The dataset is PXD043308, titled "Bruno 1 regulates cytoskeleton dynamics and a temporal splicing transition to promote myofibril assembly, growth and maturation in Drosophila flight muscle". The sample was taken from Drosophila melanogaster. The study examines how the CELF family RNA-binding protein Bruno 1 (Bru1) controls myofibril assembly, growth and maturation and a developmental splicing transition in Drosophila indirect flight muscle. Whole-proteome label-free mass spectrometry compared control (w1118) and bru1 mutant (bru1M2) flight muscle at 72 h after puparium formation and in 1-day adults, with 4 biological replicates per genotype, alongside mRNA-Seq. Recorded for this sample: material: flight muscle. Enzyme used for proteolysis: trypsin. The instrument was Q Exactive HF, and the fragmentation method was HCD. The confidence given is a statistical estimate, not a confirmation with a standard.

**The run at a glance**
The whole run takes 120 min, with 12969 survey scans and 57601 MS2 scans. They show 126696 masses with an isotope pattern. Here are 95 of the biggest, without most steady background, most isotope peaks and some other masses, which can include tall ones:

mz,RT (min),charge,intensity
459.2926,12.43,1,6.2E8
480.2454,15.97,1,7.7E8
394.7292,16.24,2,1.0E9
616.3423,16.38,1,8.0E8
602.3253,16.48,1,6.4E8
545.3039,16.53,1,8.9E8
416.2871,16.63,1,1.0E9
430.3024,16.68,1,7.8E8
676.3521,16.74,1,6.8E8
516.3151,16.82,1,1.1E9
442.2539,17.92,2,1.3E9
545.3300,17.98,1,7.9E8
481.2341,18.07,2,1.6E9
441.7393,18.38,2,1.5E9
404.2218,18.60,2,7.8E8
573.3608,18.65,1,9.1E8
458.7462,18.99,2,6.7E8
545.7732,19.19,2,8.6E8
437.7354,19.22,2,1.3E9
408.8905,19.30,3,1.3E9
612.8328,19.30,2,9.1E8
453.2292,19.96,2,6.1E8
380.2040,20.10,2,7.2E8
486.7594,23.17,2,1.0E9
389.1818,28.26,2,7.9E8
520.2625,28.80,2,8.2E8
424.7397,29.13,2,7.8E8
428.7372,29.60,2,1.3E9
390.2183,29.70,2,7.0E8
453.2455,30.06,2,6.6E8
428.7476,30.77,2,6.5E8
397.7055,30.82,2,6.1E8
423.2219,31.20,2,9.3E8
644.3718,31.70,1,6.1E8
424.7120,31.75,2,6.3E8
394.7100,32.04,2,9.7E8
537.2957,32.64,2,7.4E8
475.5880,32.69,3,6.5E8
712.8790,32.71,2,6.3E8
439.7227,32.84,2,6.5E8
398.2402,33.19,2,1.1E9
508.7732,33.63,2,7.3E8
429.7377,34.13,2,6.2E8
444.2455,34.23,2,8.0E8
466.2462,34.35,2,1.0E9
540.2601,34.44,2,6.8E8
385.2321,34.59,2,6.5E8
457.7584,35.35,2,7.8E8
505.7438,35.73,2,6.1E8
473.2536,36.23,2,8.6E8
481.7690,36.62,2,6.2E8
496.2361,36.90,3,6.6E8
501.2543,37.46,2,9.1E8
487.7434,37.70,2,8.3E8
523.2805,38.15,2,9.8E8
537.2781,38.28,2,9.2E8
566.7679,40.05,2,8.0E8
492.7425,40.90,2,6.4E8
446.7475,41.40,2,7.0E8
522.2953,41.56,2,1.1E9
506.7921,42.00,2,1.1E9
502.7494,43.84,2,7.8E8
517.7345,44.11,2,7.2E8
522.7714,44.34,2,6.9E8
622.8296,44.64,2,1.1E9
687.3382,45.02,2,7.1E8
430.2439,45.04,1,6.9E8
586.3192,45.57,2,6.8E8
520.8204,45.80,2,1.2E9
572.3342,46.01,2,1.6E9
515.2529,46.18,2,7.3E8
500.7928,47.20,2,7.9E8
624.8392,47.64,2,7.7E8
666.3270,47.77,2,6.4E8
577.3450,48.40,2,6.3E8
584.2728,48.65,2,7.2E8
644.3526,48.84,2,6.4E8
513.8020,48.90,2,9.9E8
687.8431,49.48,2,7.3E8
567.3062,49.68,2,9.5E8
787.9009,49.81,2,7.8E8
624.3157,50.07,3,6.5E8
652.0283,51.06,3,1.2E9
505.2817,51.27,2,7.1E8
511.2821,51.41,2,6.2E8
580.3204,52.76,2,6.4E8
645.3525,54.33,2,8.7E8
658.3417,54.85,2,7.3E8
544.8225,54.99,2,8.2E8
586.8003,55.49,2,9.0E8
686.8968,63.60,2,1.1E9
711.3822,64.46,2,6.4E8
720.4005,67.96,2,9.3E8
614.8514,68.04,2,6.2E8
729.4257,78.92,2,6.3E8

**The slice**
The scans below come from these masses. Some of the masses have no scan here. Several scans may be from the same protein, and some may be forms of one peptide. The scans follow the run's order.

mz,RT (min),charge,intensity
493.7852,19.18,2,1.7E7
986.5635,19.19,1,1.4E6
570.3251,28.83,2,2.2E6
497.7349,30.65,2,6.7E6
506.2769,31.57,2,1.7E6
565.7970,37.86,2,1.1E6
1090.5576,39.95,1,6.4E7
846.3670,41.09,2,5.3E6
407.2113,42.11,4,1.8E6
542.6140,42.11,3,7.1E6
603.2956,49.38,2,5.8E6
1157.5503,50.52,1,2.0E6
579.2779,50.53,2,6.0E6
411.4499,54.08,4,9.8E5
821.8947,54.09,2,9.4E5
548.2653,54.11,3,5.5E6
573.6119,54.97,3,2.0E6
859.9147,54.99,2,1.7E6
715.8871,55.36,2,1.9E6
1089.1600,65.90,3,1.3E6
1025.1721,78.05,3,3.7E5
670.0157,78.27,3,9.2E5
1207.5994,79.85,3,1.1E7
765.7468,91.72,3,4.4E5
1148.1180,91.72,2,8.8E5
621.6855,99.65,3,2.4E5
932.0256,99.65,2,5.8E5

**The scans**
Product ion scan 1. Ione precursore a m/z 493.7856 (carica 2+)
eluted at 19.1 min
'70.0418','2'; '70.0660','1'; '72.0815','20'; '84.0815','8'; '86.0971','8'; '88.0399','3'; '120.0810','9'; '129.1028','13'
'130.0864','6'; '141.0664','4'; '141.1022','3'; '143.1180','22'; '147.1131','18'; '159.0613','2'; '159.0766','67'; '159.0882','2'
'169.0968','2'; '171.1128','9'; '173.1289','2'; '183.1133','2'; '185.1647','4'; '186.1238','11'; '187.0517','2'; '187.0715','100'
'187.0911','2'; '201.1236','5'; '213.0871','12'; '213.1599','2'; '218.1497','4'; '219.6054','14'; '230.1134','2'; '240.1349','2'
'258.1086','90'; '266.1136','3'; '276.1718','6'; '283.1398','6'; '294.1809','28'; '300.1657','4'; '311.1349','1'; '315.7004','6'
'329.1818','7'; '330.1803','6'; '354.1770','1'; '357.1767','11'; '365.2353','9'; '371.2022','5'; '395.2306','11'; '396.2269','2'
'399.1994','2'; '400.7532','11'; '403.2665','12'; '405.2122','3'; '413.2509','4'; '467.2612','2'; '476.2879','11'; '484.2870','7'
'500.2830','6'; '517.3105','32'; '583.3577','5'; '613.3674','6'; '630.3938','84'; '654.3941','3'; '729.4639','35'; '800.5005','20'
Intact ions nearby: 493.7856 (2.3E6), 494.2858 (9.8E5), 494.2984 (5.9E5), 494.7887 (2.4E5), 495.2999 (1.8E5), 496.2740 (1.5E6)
Ions assigned:
187.0715 → b2
258.1086 → b3
630.3938 → y5
159.0766 → a2
729.4639 → y6
517.3105 → y4
143.1180 → AV-CO internal
800.5005 → y7
72.0815 → V immonium
147.1131 → y1
129.1028 → y1-H2O
403.2665 → y3
400.7532 → y7++
357.1767 → b4
171.1128 → AV internal
365.2353 → y6++
86.0971 → L/I immonium
84.0815 → K-NH3 immonium
484.2870 → LNK(cam)A internal
329.1818 → a4
130.0864 → y1-NH3
315.7004 → y5++
500.2830 → y4-NH3
613.3674 → y5-NH3
201.1236 → y2-NH3
371.2022 → NK(cam)A internal
218.1497 → y2
413.2509 → LNK(cam) internal
185.1647 → VL-CO internal
300.1657 → NK(cam) internal
88.0399 → a1
213.1599 → VL internal
230.1134 → a3
Candidate peptides:
- DAAVLNK(cam)AK (probable, 90%)

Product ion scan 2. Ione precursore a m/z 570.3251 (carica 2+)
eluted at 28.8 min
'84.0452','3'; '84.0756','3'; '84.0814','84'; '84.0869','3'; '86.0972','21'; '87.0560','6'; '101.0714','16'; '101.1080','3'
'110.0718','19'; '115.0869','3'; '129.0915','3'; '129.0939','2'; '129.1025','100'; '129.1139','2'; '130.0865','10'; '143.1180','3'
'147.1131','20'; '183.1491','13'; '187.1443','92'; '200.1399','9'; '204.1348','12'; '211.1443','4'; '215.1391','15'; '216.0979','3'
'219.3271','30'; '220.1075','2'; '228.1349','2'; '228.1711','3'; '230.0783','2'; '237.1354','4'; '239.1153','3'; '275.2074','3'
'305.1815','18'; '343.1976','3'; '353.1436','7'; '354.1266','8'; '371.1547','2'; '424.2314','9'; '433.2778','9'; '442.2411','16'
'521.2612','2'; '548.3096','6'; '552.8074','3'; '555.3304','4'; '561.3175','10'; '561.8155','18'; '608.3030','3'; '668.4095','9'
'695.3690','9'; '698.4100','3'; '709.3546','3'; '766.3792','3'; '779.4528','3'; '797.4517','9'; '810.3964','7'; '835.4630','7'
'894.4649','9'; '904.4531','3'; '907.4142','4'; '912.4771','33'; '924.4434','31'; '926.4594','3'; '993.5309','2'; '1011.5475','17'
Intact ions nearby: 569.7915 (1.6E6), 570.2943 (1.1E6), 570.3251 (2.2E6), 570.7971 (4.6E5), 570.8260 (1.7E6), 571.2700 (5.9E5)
Ions assigned:
129.1025 → y1-H2O
84.0814 → K-NH3 immonium
912.4771 → y8
86.0972 → L/I immonium
147.1131 → y1
110.0718 → H immonium
305.1815 → y3
561.8155 → precursor-NH3++
1011.5475 → y9
442.2411 → y4
204.1348 → y2
130.0865 → y1-NH3
561.3175 → precursor-H2O++
424.2314 → y4-H2O
797.4517 → y7
894.4649 → y8-H2O
668.4095 → y6
835.4630 → b7
555.3304 → y5
211.1443 → b2-NH3
698.4100 → b6
343.1976 → b3
84.0452 → E-H2O immonium
228.1711 → b2
101.1080 → a1
993.5309 → b9
Candidate peptides:
- KVDELLHTGK (confident, 99%)
Likely interfering peptide: TLNDFDASKK/2 at m/z 569.79, with b2 215.1391, y2 275.2074, y4 433.2778, y6 695.3690, y7 810.3964, y8 924.4434

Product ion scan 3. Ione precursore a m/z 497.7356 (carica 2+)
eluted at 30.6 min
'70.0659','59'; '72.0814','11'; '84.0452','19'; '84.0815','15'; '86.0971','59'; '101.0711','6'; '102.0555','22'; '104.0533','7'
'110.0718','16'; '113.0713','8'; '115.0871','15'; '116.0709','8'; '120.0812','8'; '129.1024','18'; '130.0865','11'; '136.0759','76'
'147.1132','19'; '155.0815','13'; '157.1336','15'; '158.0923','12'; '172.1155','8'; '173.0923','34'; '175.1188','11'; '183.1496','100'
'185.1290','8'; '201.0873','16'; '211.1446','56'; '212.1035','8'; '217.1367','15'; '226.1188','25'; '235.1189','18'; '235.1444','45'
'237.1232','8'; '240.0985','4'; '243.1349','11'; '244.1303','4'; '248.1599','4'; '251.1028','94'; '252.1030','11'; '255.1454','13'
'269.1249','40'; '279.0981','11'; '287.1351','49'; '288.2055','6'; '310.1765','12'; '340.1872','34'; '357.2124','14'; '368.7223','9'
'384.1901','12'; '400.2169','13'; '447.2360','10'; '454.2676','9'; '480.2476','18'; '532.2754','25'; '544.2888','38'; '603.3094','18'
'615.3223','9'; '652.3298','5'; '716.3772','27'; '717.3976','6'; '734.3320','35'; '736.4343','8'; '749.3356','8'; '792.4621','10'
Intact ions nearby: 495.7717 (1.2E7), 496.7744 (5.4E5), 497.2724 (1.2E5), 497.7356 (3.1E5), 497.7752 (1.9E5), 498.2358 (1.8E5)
Ions assigned:
251.1028 → a2
136.0759 → Y immonium
70.0659 → P immonium
544.2888 → y4
716.3772 → y6
147.1132 → y1
129.1024 → y1-H2O
110.0718 → H immonium
84.0815 → K-NH3 immonium
310.1765 → y2
279.0981 → b2
130.0865 → y1-NH3
447.2360 → y3
615.3223 → y5
Candidate peptides:
- DYTAPHYK (confident, 99%)

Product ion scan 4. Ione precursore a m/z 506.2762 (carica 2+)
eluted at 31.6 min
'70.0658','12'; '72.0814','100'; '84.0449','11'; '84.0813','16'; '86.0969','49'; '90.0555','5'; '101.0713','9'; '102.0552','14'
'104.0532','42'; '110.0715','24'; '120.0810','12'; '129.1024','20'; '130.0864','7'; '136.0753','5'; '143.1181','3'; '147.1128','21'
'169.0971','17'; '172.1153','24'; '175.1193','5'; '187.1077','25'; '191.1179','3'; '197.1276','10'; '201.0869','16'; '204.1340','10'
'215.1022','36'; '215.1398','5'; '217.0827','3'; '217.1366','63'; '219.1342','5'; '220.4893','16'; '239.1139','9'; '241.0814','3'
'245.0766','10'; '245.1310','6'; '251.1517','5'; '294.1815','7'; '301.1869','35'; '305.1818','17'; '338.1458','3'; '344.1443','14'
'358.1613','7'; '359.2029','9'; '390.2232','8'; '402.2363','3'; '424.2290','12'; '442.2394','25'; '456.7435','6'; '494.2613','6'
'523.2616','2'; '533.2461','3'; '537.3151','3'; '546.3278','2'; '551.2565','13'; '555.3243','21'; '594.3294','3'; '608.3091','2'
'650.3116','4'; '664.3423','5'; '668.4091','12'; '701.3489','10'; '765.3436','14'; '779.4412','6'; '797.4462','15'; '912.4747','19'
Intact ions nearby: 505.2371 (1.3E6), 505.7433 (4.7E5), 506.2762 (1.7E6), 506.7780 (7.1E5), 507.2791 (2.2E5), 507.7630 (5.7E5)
Relative to scan 2, this peptide measures about 128.10 Da lighter. Shared peaks include scan 2's y1, y2, y3, y4, y5, y6, y7 and y8. Moved by the same mass: scan 2's b3 to 215.1022 (b2 here).
Ions assigned:
72.0814 → V immonium
86.0969 → L/I immonium
215.1022 → b2
442.2394 → y4
187.1077 → a2
110.0715 → H immonium
147.1128 → y1
555.3243 → y5
129.1024 → y1-H2O
912.4747 → y8
305.1818 → y3
84.0813 → K-NH3 immonium
797.4462 → y7
102.0552 → E immonium
344.1443 → b3
668.4091 → y6
424.2290 → y4-H2O
84.0449 → E-H2O immonium
245.0766 → DE internal
204.1340 → y2
239.1139 → HT internal
390.2232 → y7-H2O++
130.0864 → y1-NH3
358.1613 → DEL internal
456.7435 → y8++
779.4412 → y7-H2O
251.1517 → LH internal
537.3151 → y5-H2O
217.0827 → DE-CO internal
Candidate peptides:
- VDELLHTGK (confident, 99%)

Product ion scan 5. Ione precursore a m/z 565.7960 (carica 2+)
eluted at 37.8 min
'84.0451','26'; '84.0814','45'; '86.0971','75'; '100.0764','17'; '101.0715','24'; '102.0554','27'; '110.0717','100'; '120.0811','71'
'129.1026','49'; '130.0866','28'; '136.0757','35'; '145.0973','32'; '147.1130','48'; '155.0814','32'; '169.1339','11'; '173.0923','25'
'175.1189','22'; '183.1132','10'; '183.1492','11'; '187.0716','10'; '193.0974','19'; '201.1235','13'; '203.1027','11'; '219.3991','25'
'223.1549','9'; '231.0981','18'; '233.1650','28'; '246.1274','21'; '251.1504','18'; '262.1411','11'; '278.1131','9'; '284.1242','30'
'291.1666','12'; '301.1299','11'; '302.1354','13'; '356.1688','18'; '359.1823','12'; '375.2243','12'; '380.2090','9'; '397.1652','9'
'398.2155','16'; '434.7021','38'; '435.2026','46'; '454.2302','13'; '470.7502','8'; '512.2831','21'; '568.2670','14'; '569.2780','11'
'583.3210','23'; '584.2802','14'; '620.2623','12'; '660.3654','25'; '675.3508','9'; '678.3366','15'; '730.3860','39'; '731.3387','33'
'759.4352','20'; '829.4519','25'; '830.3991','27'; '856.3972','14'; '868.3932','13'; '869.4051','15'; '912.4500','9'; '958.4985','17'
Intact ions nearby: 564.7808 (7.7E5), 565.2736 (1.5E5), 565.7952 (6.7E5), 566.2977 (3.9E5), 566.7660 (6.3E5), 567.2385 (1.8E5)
Ions assigned:
110.0717 → H immonium
86.0971 → L/I immonium
120.0811 → F immonium
129.1026 → y1-H2O
147.1130 → y1
84.0814 → K-NH3 immonium
730.3860 → y6
155.0814 → b2-H2O
145.0973 → a2
284.1242 → b3-H2O
130.0866 → y1-NH3
102.0554 → E immonium
84.0451 → E-H2O immonium
173.0923 → b2
829.4519 → y7
583.3210 → y5
512.2831 → y4
251.1504 → HI internal
231.0981 → TE internal
958.4985 → y8
302.1354 → b3
375.2243 → y3
262.1411 → y2
203.1027 → TE-CO internal
223.1549 → HI-CO internal
470.7502 → y8-H2O++
Candidate peptides:
- ATEVFAHIDK (confident, 99%)
Likely interfering peptide: FLHYNYGSK/2 at m/z 564.78, with y3 291.1666, y4 454.2302, y6 731.3387, y7 868.3932

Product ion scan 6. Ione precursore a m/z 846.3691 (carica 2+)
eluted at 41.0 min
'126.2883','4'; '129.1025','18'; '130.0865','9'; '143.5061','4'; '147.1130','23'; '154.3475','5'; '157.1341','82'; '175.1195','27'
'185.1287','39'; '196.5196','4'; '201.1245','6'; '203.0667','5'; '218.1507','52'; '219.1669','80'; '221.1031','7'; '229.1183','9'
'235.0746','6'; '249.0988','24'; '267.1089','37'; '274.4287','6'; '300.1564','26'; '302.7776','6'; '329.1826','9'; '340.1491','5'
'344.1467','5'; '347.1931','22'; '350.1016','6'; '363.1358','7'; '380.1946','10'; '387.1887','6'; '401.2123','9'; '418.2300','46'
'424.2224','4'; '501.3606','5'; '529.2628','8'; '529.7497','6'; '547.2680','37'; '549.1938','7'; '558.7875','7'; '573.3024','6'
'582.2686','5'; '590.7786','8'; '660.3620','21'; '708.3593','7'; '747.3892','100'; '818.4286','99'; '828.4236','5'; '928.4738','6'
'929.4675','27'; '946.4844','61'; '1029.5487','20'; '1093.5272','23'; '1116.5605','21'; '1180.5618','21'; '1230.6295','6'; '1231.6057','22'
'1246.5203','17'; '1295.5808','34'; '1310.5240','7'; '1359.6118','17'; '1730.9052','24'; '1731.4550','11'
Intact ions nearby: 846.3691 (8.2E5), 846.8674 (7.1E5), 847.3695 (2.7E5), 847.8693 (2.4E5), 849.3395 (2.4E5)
Ions assigned: -
Candidate peptides: unassigned

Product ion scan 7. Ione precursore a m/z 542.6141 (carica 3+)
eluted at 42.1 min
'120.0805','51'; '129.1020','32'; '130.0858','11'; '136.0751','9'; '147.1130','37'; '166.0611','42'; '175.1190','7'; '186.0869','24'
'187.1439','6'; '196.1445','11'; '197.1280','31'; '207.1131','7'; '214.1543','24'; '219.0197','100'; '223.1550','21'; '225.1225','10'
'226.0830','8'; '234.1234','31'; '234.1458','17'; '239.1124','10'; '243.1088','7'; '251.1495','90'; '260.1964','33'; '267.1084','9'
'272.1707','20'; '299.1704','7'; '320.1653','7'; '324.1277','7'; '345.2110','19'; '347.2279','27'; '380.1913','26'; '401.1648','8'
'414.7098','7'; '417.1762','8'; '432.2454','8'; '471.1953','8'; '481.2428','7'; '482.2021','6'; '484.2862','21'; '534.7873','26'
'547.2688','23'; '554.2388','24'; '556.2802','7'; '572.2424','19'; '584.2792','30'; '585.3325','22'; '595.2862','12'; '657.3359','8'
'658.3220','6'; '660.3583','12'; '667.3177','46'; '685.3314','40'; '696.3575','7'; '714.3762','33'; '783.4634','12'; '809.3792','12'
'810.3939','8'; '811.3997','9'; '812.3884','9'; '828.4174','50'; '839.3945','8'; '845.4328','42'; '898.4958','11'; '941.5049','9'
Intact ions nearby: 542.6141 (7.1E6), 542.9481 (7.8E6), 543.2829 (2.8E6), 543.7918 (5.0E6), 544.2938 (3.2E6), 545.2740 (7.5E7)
Ions assigned:
251.1495 → b2
120.0805 → F immonium
828.4174 → y7
667.3177 → b6-H2O
685.3314 → b6
147.1130 → y1
714.3762 → y6
129.1020 → y1-H2O
584.2792 → b5
347.2279 → y3
380.1913 → b3
585.3325 → y5
223.1550 → a2
484.2862 → y4
234.1458 → y2
130.0858 → y1-NH3
239.1124 → TH internal
941.5049 → y8
811.3997 → y7-NH3
267.1084 → HE internal
471.1953 → HEGF internal
657.3359 → a6
696.3575 → y6-H2O
481.2428 → ETHL internal
324.1277 → HEG internal
414.7098 → y7++
Candidate peptides:
- IHEGFTLNETHLSK (confident, 99%)

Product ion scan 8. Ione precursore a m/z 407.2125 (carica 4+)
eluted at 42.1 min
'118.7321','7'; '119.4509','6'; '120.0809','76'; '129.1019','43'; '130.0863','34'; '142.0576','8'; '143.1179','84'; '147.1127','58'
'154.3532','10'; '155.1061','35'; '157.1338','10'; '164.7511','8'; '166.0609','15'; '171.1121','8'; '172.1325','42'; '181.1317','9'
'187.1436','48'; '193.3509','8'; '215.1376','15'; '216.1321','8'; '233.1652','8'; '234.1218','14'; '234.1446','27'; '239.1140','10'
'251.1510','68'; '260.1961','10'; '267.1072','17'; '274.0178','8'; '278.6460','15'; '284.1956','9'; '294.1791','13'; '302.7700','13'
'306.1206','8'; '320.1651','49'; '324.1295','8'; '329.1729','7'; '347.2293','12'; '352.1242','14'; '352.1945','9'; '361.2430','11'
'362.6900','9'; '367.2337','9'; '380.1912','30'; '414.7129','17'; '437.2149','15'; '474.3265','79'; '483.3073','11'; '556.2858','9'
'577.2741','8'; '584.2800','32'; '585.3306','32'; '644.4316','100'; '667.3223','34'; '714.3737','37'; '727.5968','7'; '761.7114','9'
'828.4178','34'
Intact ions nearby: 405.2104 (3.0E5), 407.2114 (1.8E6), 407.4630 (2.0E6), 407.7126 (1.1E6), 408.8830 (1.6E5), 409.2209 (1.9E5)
The same neutral mass as scan 7, in a different charge state and at about the same time. Shared peaks include that scan's b5, y1, y2, y3, y5, y6, y7 and y7++.
Ions assigned:
120.0809 → F immonium
251.1510 → b2
147.1127 → y1
129.1019 → y1-H2O
714.3737 → y6
828.4178 → y7
130.0863 → y1-NH3
667.3223 → b6-H2O
584.2800 → b5
585.3306 → y5
380.1912 → b3
234.1446 → y2
414.7129 → y7++
437.2149 → b4
347.2293 → y3
352.1945 → a3
556.2858 → a5
324.1295 → HEG internal
216.1321 → y2-H2O
306.1206 → HEG-H2O internal
Candidate peptides:
- IHEGFTLNETHLSK (confident, 99%)

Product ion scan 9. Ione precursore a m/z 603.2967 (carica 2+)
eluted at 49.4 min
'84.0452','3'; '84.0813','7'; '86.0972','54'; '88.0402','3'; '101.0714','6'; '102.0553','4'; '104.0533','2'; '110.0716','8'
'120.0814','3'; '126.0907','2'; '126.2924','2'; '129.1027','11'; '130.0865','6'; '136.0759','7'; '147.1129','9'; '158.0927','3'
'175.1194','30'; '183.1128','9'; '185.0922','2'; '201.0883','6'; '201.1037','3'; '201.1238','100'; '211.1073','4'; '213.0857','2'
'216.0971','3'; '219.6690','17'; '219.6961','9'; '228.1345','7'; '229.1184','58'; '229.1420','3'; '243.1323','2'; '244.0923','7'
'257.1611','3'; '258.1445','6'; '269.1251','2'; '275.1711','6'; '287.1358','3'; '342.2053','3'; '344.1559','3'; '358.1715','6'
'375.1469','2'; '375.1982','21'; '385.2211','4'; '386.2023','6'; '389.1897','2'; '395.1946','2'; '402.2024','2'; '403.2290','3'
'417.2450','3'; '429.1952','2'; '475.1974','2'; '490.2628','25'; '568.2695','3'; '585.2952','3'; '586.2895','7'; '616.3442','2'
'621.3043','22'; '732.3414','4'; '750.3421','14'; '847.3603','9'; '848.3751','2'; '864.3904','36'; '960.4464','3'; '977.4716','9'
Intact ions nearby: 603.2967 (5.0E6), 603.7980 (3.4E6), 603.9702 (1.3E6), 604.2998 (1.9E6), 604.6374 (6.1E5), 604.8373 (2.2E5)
Ions assigned:
201.1238 → a2
229.1184 → b2
86.0972 → L/I immonium
864.3904 → y7
490.2628 → y4
621.3043 → y5
750.3421 → y6
129.1027 → y1-H2O
977.4716 → y8
147.1129 → y1
847.3603 → y7-NH3
84.0813 → K-NH3 immonium
228.1345 → LN internal
244.0923 → NE internal
275.1711 → y2
130.0865 → y1-NH3
258.1445 → y2-NH3
101.0714 → Q immonium
386.2023 → y3-NH3
732.3414 → y6-H2O
211.1073 → b2-H2O
102.0553 → E immonium
385.2211 → y3-H2O
344.1559 → SQQ internal
84.0452 → E-H2O immonium
88.0402 → a1
960.4464 → y8-NH3
342.2053 → b3
403.2290 → y3
568.2695 → b5-NH3
216.0971 → SQ internal
257.1611 → y2-H2O
585.2952 → b5
475.1974 → MSQQ internal
104.0533 → M immonium
Candidate peptides:
- DLLNEMSQQK (confident, 99%)

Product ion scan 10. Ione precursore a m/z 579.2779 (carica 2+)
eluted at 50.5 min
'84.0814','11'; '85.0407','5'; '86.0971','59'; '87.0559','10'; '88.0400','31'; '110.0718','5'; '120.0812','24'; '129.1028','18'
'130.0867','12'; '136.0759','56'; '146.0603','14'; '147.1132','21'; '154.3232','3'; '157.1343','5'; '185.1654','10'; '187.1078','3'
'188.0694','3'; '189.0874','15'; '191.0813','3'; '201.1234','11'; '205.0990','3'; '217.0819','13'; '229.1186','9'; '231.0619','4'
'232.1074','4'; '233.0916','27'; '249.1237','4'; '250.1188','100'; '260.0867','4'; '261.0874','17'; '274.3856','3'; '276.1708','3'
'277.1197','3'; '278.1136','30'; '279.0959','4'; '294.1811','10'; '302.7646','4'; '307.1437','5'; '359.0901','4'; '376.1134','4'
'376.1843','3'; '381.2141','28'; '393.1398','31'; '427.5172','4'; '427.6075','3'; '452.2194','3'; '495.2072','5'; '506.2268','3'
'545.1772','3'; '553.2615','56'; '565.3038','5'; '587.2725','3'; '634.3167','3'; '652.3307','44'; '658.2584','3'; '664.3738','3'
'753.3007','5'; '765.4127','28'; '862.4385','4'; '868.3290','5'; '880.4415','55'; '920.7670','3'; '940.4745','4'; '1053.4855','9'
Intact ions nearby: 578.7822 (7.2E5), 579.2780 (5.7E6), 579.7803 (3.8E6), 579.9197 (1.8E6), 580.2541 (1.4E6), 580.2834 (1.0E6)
Ions assigned:
250.1188 → a2
86.0971 → L/I immonium
553.2615 → y5
136.0759 → Y immonium
880.4415 → y8
652.3307 → y6
88.0400 → D immonium
393.1398 → b3
278.1136 → b2
381.2141 → y3
765.4127 → y7
120.0812 → F immonium
147.1132 → y1
129.1028 → y1-H2O
261.0874 → b2-NH3
130.0867 → y1-NH3
84.0814 → K-NH3 immonium
201.1234 → DL-CO internal
87.0559 → a1
294.1811 → y2
229.1186 → DL internal
862.4385 → y8-H2O
376.1134 → b3-NH3
260.0867 → GDS internal
279.0959 → YD internal
276.1708 → y2-H2O
506.2268 → b4
634.3167 → y6-H2O
Candidate peptides:
- NYDLVGDSFK (confident, 99%)

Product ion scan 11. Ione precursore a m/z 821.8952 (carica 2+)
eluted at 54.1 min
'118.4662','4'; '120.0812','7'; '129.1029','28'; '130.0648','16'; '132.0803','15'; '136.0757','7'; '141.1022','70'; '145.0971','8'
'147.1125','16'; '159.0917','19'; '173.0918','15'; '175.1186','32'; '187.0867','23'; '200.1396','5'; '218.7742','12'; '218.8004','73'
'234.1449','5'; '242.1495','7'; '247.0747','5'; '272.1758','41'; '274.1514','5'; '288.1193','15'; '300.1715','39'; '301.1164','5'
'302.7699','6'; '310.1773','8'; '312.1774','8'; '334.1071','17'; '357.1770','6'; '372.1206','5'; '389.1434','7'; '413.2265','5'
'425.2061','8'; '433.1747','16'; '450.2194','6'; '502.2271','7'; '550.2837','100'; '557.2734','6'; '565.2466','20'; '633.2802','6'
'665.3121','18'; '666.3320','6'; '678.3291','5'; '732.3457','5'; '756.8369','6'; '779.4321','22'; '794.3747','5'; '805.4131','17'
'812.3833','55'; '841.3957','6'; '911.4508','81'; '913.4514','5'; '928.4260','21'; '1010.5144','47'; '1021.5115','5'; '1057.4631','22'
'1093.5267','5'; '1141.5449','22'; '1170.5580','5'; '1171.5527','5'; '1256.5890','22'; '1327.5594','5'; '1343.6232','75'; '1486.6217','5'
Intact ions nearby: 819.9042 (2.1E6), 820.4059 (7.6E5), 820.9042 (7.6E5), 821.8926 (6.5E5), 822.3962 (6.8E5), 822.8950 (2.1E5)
Ions assigned:
550.2837 → y4
911.4508 → y7
1343.6232 → y11
812.3833 → y6
1010.5144 → y8
272.1758 → a2
300.1715 → b2
175.1186 → y1
1256.5890 → y10
1141.5449 → y9
159.0917 → W immonium
665.3121 → y5
334.1071 → SDM internal
433.1747 → SDMV internal
312.1774 → y2
502.2271 → b4
389.1434 → WSD internal
120.0812 → F immonium
633.2802 → b5
756.8369 → y12-NH3++
794.3747 → y6-H2O
247.0747 → DM internal
413.2265 → y3
732.3457 → b6
Candidate peptides:
- LWSDMVVFDHTHR (confident, 99%)

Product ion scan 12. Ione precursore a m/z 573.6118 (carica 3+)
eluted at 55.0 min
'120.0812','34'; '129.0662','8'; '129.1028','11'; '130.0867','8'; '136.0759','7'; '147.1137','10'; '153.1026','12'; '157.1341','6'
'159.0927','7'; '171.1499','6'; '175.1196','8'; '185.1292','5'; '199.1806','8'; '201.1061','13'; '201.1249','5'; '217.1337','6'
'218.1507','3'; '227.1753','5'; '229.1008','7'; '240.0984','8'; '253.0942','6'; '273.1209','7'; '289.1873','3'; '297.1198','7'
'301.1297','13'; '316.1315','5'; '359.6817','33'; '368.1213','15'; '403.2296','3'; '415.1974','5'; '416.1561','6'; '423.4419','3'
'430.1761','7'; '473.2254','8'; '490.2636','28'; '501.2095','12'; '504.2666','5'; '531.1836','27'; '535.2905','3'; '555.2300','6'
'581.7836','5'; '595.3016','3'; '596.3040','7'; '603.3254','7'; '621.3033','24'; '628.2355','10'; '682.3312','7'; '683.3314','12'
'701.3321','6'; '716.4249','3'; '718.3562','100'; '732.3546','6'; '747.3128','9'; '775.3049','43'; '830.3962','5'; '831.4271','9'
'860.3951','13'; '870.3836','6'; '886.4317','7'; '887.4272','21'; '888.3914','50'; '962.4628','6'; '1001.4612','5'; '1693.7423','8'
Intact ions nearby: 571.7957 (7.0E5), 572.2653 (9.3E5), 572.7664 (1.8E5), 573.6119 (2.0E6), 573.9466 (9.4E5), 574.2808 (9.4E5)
Ions assigned:
718.3562 → y7
888.3914 → b7
775.3049 → b6
120.0812 → F immonium
359.6817 → y7++
490.2636 → y5
531.1836 → b4
621.3033 → y6
368.1213 → HDD internal
860.3951 → a7
201.1061 → PM-CO internal
301.1297 → b2
501.2095 → PMSNA internal
129.1028 → y1-H2O
628.2355 → b5
147.1137 → y1
747.3128 → a6
130.0867 → y1-NH3
199.1806 → LI-CO internal
229.1008 → PM internal
430.1761 → PMSN internal
273.1209 → SNA internal
136.0759 → Y immonium
253.0942 → HD internal
870.3836 → b7-H2O
701.3321 → y7-NH3
416.1561 → b3
201.1249 → y2-NH3
227.1753 → LI internal
316.1315 → PMS internal
289.1873 → y3
403.2296 → y4
218.1507 → y2
Candidate peptides:
- YHDDPFLIPMSNAAK (confident, 99%)

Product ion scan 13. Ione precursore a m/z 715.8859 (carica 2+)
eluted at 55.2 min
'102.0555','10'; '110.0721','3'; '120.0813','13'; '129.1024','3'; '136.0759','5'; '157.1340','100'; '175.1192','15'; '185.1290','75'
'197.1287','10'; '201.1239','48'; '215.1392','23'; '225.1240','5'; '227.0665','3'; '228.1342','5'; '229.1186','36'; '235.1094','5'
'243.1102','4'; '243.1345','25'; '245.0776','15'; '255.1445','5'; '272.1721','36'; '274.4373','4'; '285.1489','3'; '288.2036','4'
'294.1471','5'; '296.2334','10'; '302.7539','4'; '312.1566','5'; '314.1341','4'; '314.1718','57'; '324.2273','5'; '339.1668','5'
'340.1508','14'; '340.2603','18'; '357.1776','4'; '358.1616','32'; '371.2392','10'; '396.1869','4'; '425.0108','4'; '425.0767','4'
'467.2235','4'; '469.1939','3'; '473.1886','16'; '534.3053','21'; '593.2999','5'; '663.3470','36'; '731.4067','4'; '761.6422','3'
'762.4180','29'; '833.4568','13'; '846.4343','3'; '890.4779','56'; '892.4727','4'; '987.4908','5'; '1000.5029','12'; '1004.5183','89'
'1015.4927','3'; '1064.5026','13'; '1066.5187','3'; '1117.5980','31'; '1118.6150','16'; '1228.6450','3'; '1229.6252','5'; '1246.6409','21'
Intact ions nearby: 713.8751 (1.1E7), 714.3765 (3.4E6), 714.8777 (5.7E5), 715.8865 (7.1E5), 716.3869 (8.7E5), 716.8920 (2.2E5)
Ions assigned:
157.1340 → a2
1004.5183 → y9
185.1290 → b2
314.1718 → b3
890.4779 → y8
201.1239 → VE-CO internal
663.3470 → y5
229.1186 → VE internal
272.1721 → y2
1117.5980 → y10
762.4180 → y6
243.1345 → IE internal
215.1392 → IE-CO internal
534.3053 → y4
1246.6409 → y11
175.1192 → y1
833.4568 → y7
102.0555 → E immonium
197.1287 → VP internal
371.2392 → y3
255.1445 → y2-NH3
987.4908 → y9-NH3
136.0759 → Y immonium
1229.6252 → y11-NH3
225.1240 → IE-H2O internal
228.1342 → IN internal
339.1668 → EIN-H2O internal
243.1102 → NGA internal
357.1776 → EIN internal
1228.6450 → y11-H2O
Candidate peptides:
- AIEINGAVEYVPR (confident, 99%)

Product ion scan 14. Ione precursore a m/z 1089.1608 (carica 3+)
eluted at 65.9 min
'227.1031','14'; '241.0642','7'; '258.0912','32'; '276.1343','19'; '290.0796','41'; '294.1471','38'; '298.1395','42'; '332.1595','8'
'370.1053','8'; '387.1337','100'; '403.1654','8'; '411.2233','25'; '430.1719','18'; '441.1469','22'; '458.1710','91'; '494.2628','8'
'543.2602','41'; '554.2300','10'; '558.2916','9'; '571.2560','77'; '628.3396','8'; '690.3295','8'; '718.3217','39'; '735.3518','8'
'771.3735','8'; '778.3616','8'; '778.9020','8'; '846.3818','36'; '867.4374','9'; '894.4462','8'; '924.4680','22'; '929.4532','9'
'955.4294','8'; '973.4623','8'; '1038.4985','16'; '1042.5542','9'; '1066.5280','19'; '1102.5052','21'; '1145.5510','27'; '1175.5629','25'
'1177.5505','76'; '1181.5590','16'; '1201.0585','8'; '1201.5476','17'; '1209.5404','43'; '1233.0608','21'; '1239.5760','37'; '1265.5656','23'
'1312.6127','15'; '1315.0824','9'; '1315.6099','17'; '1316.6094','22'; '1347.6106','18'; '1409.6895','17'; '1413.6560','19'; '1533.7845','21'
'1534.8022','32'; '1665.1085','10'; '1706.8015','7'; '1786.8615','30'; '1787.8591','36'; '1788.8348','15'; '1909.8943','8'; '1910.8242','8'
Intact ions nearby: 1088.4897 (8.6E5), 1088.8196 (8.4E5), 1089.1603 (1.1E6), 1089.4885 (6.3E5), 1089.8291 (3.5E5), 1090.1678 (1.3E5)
Ions assigned:
387.1337 → b3
294.1471 → y2
1239.5760 → y10
258.0912 → b2
1175.5629 → y10-CH4SO
1265.5656 → y22++
1102.5052 → y9
1409.6895 → y12
1201.5476 → y21++
973.4623 → y8
332.1595 → PSF internal
771.3735 → y6
494.2628 → y4
Candidate peptides:
- C(cam)PESLFQPSFLGMEAC(cam)GIHETTYNSIM(ox)K via the M+2 peak (probable, 90%)

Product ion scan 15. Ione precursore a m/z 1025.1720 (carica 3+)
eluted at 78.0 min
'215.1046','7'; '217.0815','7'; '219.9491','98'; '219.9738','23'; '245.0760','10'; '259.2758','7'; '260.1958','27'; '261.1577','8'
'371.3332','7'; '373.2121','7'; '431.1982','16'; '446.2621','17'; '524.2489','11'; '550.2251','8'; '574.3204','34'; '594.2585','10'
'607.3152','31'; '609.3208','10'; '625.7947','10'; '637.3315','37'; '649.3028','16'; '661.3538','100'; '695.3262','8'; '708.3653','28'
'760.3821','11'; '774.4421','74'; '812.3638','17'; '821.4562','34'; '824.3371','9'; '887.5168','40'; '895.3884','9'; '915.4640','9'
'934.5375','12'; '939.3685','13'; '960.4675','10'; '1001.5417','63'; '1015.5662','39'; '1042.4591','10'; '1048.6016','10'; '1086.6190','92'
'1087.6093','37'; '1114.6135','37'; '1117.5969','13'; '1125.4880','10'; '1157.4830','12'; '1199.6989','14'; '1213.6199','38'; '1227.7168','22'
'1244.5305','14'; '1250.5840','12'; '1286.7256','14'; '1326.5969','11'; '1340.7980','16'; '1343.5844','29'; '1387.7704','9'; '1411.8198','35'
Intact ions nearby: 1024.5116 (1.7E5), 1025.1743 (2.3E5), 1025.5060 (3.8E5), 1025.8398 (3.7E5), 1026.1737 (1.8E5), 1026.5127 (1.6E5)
Ions assigned:
661.3538 → y6
1086.6190 → y10
774.4421 → y7
887.5168 → y8
1015.5662 → y9
574.3204 → y5
1343.5844 → b12
260.1958 → y2
812.3638 → b7
446.2621 → y4
431.1982 → PSM(ox)V internal
649.3028 → b6
1286.7256 → y12
1244.5305 → b11
1199.6989 → y11
1157.4830 → b10
245.0760 → ED internal
594.2585 → PSM(ox)VY internal
1042.4591 → b9
1387.7704 → y13
895.3884 → b8-H2O
550.2251 → b5
215.1046 → VD internal
217.0815 → ED-CO internal
Candidate peptides:
- FAPSM(ox)VYTEDSVVDETSLAQLISQGELK (confident, 99%)

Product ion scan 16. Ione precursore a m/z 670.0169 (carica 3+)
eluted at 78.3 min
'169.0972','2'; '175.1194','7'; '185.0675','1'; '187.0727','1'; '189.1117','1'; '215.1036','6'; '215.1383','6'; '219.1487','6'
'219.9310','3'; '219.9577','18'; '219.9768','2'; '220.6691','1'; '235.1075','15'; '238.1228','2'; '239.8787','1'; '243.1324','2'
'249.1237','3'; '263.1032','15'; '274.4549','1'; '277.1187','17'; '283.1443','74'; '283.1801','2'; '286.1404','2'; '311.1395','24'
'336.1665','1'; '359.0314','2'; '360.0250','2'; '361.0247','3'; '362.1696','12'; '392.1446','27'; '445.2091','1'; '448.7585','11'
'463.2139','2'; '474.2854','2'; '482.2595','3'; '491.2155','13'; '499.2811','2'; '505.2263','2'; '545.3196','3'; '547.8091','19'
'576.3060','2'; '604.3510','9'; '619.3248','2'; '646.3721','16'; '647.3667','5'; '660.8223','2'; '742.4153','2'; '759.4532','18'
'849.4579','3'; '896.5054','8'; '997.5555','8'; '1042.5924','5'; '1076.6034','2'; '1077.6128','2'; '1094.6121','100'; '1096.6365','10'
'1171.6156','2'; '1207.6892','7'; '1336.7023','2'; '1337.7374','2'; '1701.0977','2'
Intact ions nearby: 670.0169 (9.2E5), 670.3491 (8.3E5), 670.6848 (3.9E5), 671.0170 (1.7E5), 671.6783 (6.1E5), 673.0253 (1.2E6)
Ions assigned:
1094.6121 → y9
283.1443 → a2
392.1446 → DFE internal
311.1395 → b2
547.8091 → y9++
759.4532 → y6
277.1187 → FE internal
646.3721 → y5
263.1032 → DF internal
235.1075 → DF-CO internal
491.2155 → VDFE internal
362.1696 → FVD internal
448.7585 → y7++
604.3510 → y10++
997.5555 → y8
896.5054 → y7
175.1194 → y1
1207.6892 → y10
215.1383 → LT internal
215.1036 → VD internal
249.1237 → FE-CO internal
849.4579 → y14++
545.3196 → y4
1077.6128 → y9-H2O iso1
1076.6034 → y9-H2O
742.4153 → y12++
505.2263 → DFEI internal
243.1324 → EI internal
474.2854 → y3
499.2811 → y8++
336.1665 → PTH internal
Candidate peptides:
- YFVDFEIPTHLTALWR (confident, 99%)

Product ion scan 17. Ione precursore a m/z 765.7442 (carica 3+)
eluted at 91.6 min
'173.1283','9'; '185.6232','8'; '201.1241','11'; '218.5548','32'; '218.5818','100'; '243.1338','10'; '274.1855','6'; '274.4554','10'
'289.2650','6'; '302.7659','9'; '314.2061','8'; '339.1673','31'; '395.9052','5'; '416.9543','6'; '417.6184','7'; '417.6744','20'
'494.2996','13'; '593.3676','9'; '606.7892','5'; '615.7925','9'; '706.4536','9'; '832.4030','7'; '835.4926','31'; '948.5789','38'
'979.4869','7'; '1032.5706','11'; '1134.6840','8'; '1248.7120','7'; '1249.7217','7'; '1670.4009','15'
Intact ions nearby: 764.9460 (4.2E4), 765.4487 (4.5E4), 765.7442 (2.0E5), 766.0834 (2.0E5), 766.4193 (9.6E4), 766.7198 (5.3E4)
Ions assigned:
948.5789 → y8
835.4926 → y7
339.1673 → b3-NH3
494.2996 → y4
593.3676 → y5
706.4536 → y6
1134.6840 → y10
1249.7217 → y11 iso1
1248.7120 → y11
Candidate peptides:
- QVQLDTNTFNSVIEIVSFLK (probable, 90%)

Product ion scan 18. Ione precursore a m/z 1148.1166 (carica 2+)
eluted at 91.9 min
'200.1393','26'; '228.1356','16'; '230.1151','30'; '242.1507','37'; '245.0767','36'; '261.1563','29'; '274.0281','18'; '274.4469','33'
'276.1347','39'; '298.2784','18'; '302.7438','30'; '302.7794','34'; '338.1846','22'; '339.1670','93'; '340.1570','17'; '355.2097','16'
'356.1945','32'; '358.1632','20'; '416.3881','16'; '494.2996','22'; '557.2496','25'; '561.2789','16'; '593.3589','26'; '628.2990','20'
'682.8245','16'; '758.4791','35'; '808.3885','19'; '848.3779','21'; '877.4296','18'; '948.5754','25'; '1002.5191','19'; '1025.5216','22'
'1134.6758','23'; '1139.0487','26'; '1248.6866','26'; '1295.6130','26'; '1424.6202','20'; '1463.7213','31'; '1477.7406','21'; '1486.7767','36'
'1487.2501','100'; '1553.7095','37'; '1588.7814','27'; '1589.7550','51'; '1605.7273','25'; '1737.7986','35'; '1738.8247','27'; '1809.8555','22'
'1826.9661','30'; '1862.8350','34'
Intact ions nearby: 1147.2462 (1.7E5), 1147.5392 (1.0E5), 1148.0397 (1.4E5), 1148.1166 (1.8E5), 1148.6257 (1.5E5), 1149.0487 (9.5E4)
The same neutral mass as scan 17, in a different charge state and at about the same time. The peaks in common include that scan's y4, y5, y8 and y10.
Ions assigned:
339.1670 → b3-NH3
1589.7550 → b14
356.1945 → b3
1826.9661 → y16
593.3589 → y5
200.1393 → a2
948.5754 → y8
1134.6758 → y10
494.2996 → y4
338.1846 → b3-H2O
228.1356 → b2
Candidate peptides:
- QVQLDTNTFNSVIEIVSFLK (probable, 90%)

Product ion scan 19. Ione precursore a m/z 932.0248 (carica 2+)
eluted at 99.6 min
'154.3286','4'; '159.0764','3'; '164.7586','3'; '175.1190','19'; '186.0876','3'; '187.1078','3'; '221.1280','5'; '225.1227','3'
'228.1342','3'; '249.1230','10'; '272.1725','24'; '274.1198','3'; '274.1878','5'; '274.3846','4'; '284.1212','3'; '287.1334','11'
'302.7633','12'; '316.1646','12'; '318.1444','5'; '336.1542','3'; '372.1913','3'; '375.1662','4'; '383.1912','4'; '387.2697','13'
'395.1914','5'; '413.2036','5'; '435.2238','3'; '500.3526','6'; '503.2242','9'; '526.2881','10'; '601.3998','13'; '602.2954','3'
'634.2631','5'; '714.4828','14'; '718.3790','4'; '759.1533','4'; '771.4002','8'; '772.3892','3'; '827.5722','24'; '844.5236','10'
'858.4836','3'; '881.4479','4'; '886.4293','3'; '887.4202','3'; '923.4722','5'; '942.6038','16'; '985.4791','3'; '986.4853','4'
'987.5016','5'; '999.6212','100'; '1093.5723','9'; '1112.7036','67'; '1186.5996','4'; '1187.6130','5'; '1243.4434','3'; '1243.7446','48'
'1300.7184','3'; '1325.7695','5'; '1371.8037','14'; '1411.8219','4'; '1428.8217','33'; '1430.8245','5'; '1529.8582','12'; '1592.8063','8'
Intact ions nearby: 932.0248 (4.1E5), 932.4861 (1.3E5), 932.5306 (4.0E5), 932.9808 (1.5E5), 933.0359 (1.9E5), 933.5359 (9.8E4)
Ions assigned:
999.6212 → y9
1112.7036 → y10
1243.7446 → y11
1428.8217 → y13
827.5722 → y7
175.1190 → y1
942.6038 → y8
714.4828 → y6
1371.8037 → y12
601.3998 → y5
387.2697 → y3
316.1646 → b3-H2O
1529.8582 → y14
287.1334 → TGQ internal
249.1230 → FT internal
500.3526 → y4
221.1280 → FT-CO internal
274.1878 → y2
318.1444 → SFT-H2O internal
336.1542 → SFT internal
159.0764 → TG internal
602.2954 → b6-H2O
186.0876 → GQ internal
435.2238 → b4
187.1078 → b2
Candidate peptides:
- VSFTGQMLGDILTLLVR (confident, 99%)

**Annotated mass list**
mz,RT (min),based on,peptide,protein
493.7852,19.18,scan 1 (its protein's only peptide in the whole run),DAAVLNK(cam)AK,wupA (or a close relative) (rests on one peptide)
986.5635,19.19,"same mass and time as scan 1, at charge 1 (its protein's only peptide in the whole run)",DAAVLNK(cam)AK,wupA (or a close relative) (rests on one peptide)
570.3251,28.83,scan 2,KVDELLHTGK,Ptcd3
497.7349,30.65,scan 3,DYTAPHYK,Ptcd3
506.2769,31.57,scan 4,VDELLHTGK,Ptcd3
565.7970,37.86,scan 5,ATEVFAHIDK,Ptcd3
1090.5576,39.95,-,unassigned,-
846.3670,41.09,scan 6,unassigned,-
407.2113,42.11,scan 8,IHEGFTLNETHLSK,Ptcd3
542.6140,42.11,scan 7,IHEGFTLNETHLSK,Ptcd3
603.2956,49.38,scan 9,DLLNEMSQQK,Ptcd3
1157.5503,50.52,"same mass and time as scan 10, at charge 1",NYDLVGDSFK,Ptcd3
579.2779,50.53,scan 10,NYDLVGDSFK,Ptcd3
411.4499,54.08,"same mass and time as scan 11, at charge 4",LWSDMVVFDHTHR,Ptcd3
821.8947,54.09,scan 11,LWSDMVVFDHTHR,Ptcd3
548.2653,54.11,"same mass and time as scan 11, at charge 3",LWSDMVVFDHTHR,Ptcd3
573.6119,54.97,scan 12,YHDDPFLIPMSNAAK,Ptcd3
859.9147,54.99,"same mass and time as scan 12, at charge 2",YHDDPFLIPMSNAAK,Ptcd3
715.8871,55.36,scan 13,AIEINGAVEYVPR,Ptcd3
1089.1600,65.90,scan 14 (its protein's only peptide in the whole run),C(cam)PESLFQPSFLGMEAC(cam)GIHETTYNSIM(ox)K via the M+2 peak,Act42A (rests on one peptide)
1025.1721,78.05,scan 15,FAPSM(ox)VYTEDSVVDETSLAQLISQGELK,Ptcd3
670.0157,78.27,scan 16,YFVDFEIPTHLTALWR,Clic
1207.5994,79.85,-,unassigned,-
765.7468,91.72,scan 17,QVQLDTNTFNSVIEIVSFLK,Ptcd3
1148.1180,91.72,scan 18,QVQLDTNTFNSVIEIVSFLK,Ptcd3
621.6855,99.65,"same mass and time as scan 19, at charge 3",VSFTGQMLGDILTLLVR,Ptcd3
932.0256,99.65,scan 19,VSFTGQMLGDILTLLVR,Ptcd3

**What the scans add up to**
- Scans 2, 3, 4, 5, 7, 8, 9, 10, 11, 12, 13, 15, 17, 18 and 19: 13 peptides of Small ribosomal subunit protein mS39 (Ptcd3, A1Z9A8). These scans cover residues 61-83, 120-147, 256-275, 287-296, 403-422, 468-493, 544-560, 567-576 and 627-640 of its 652 residues.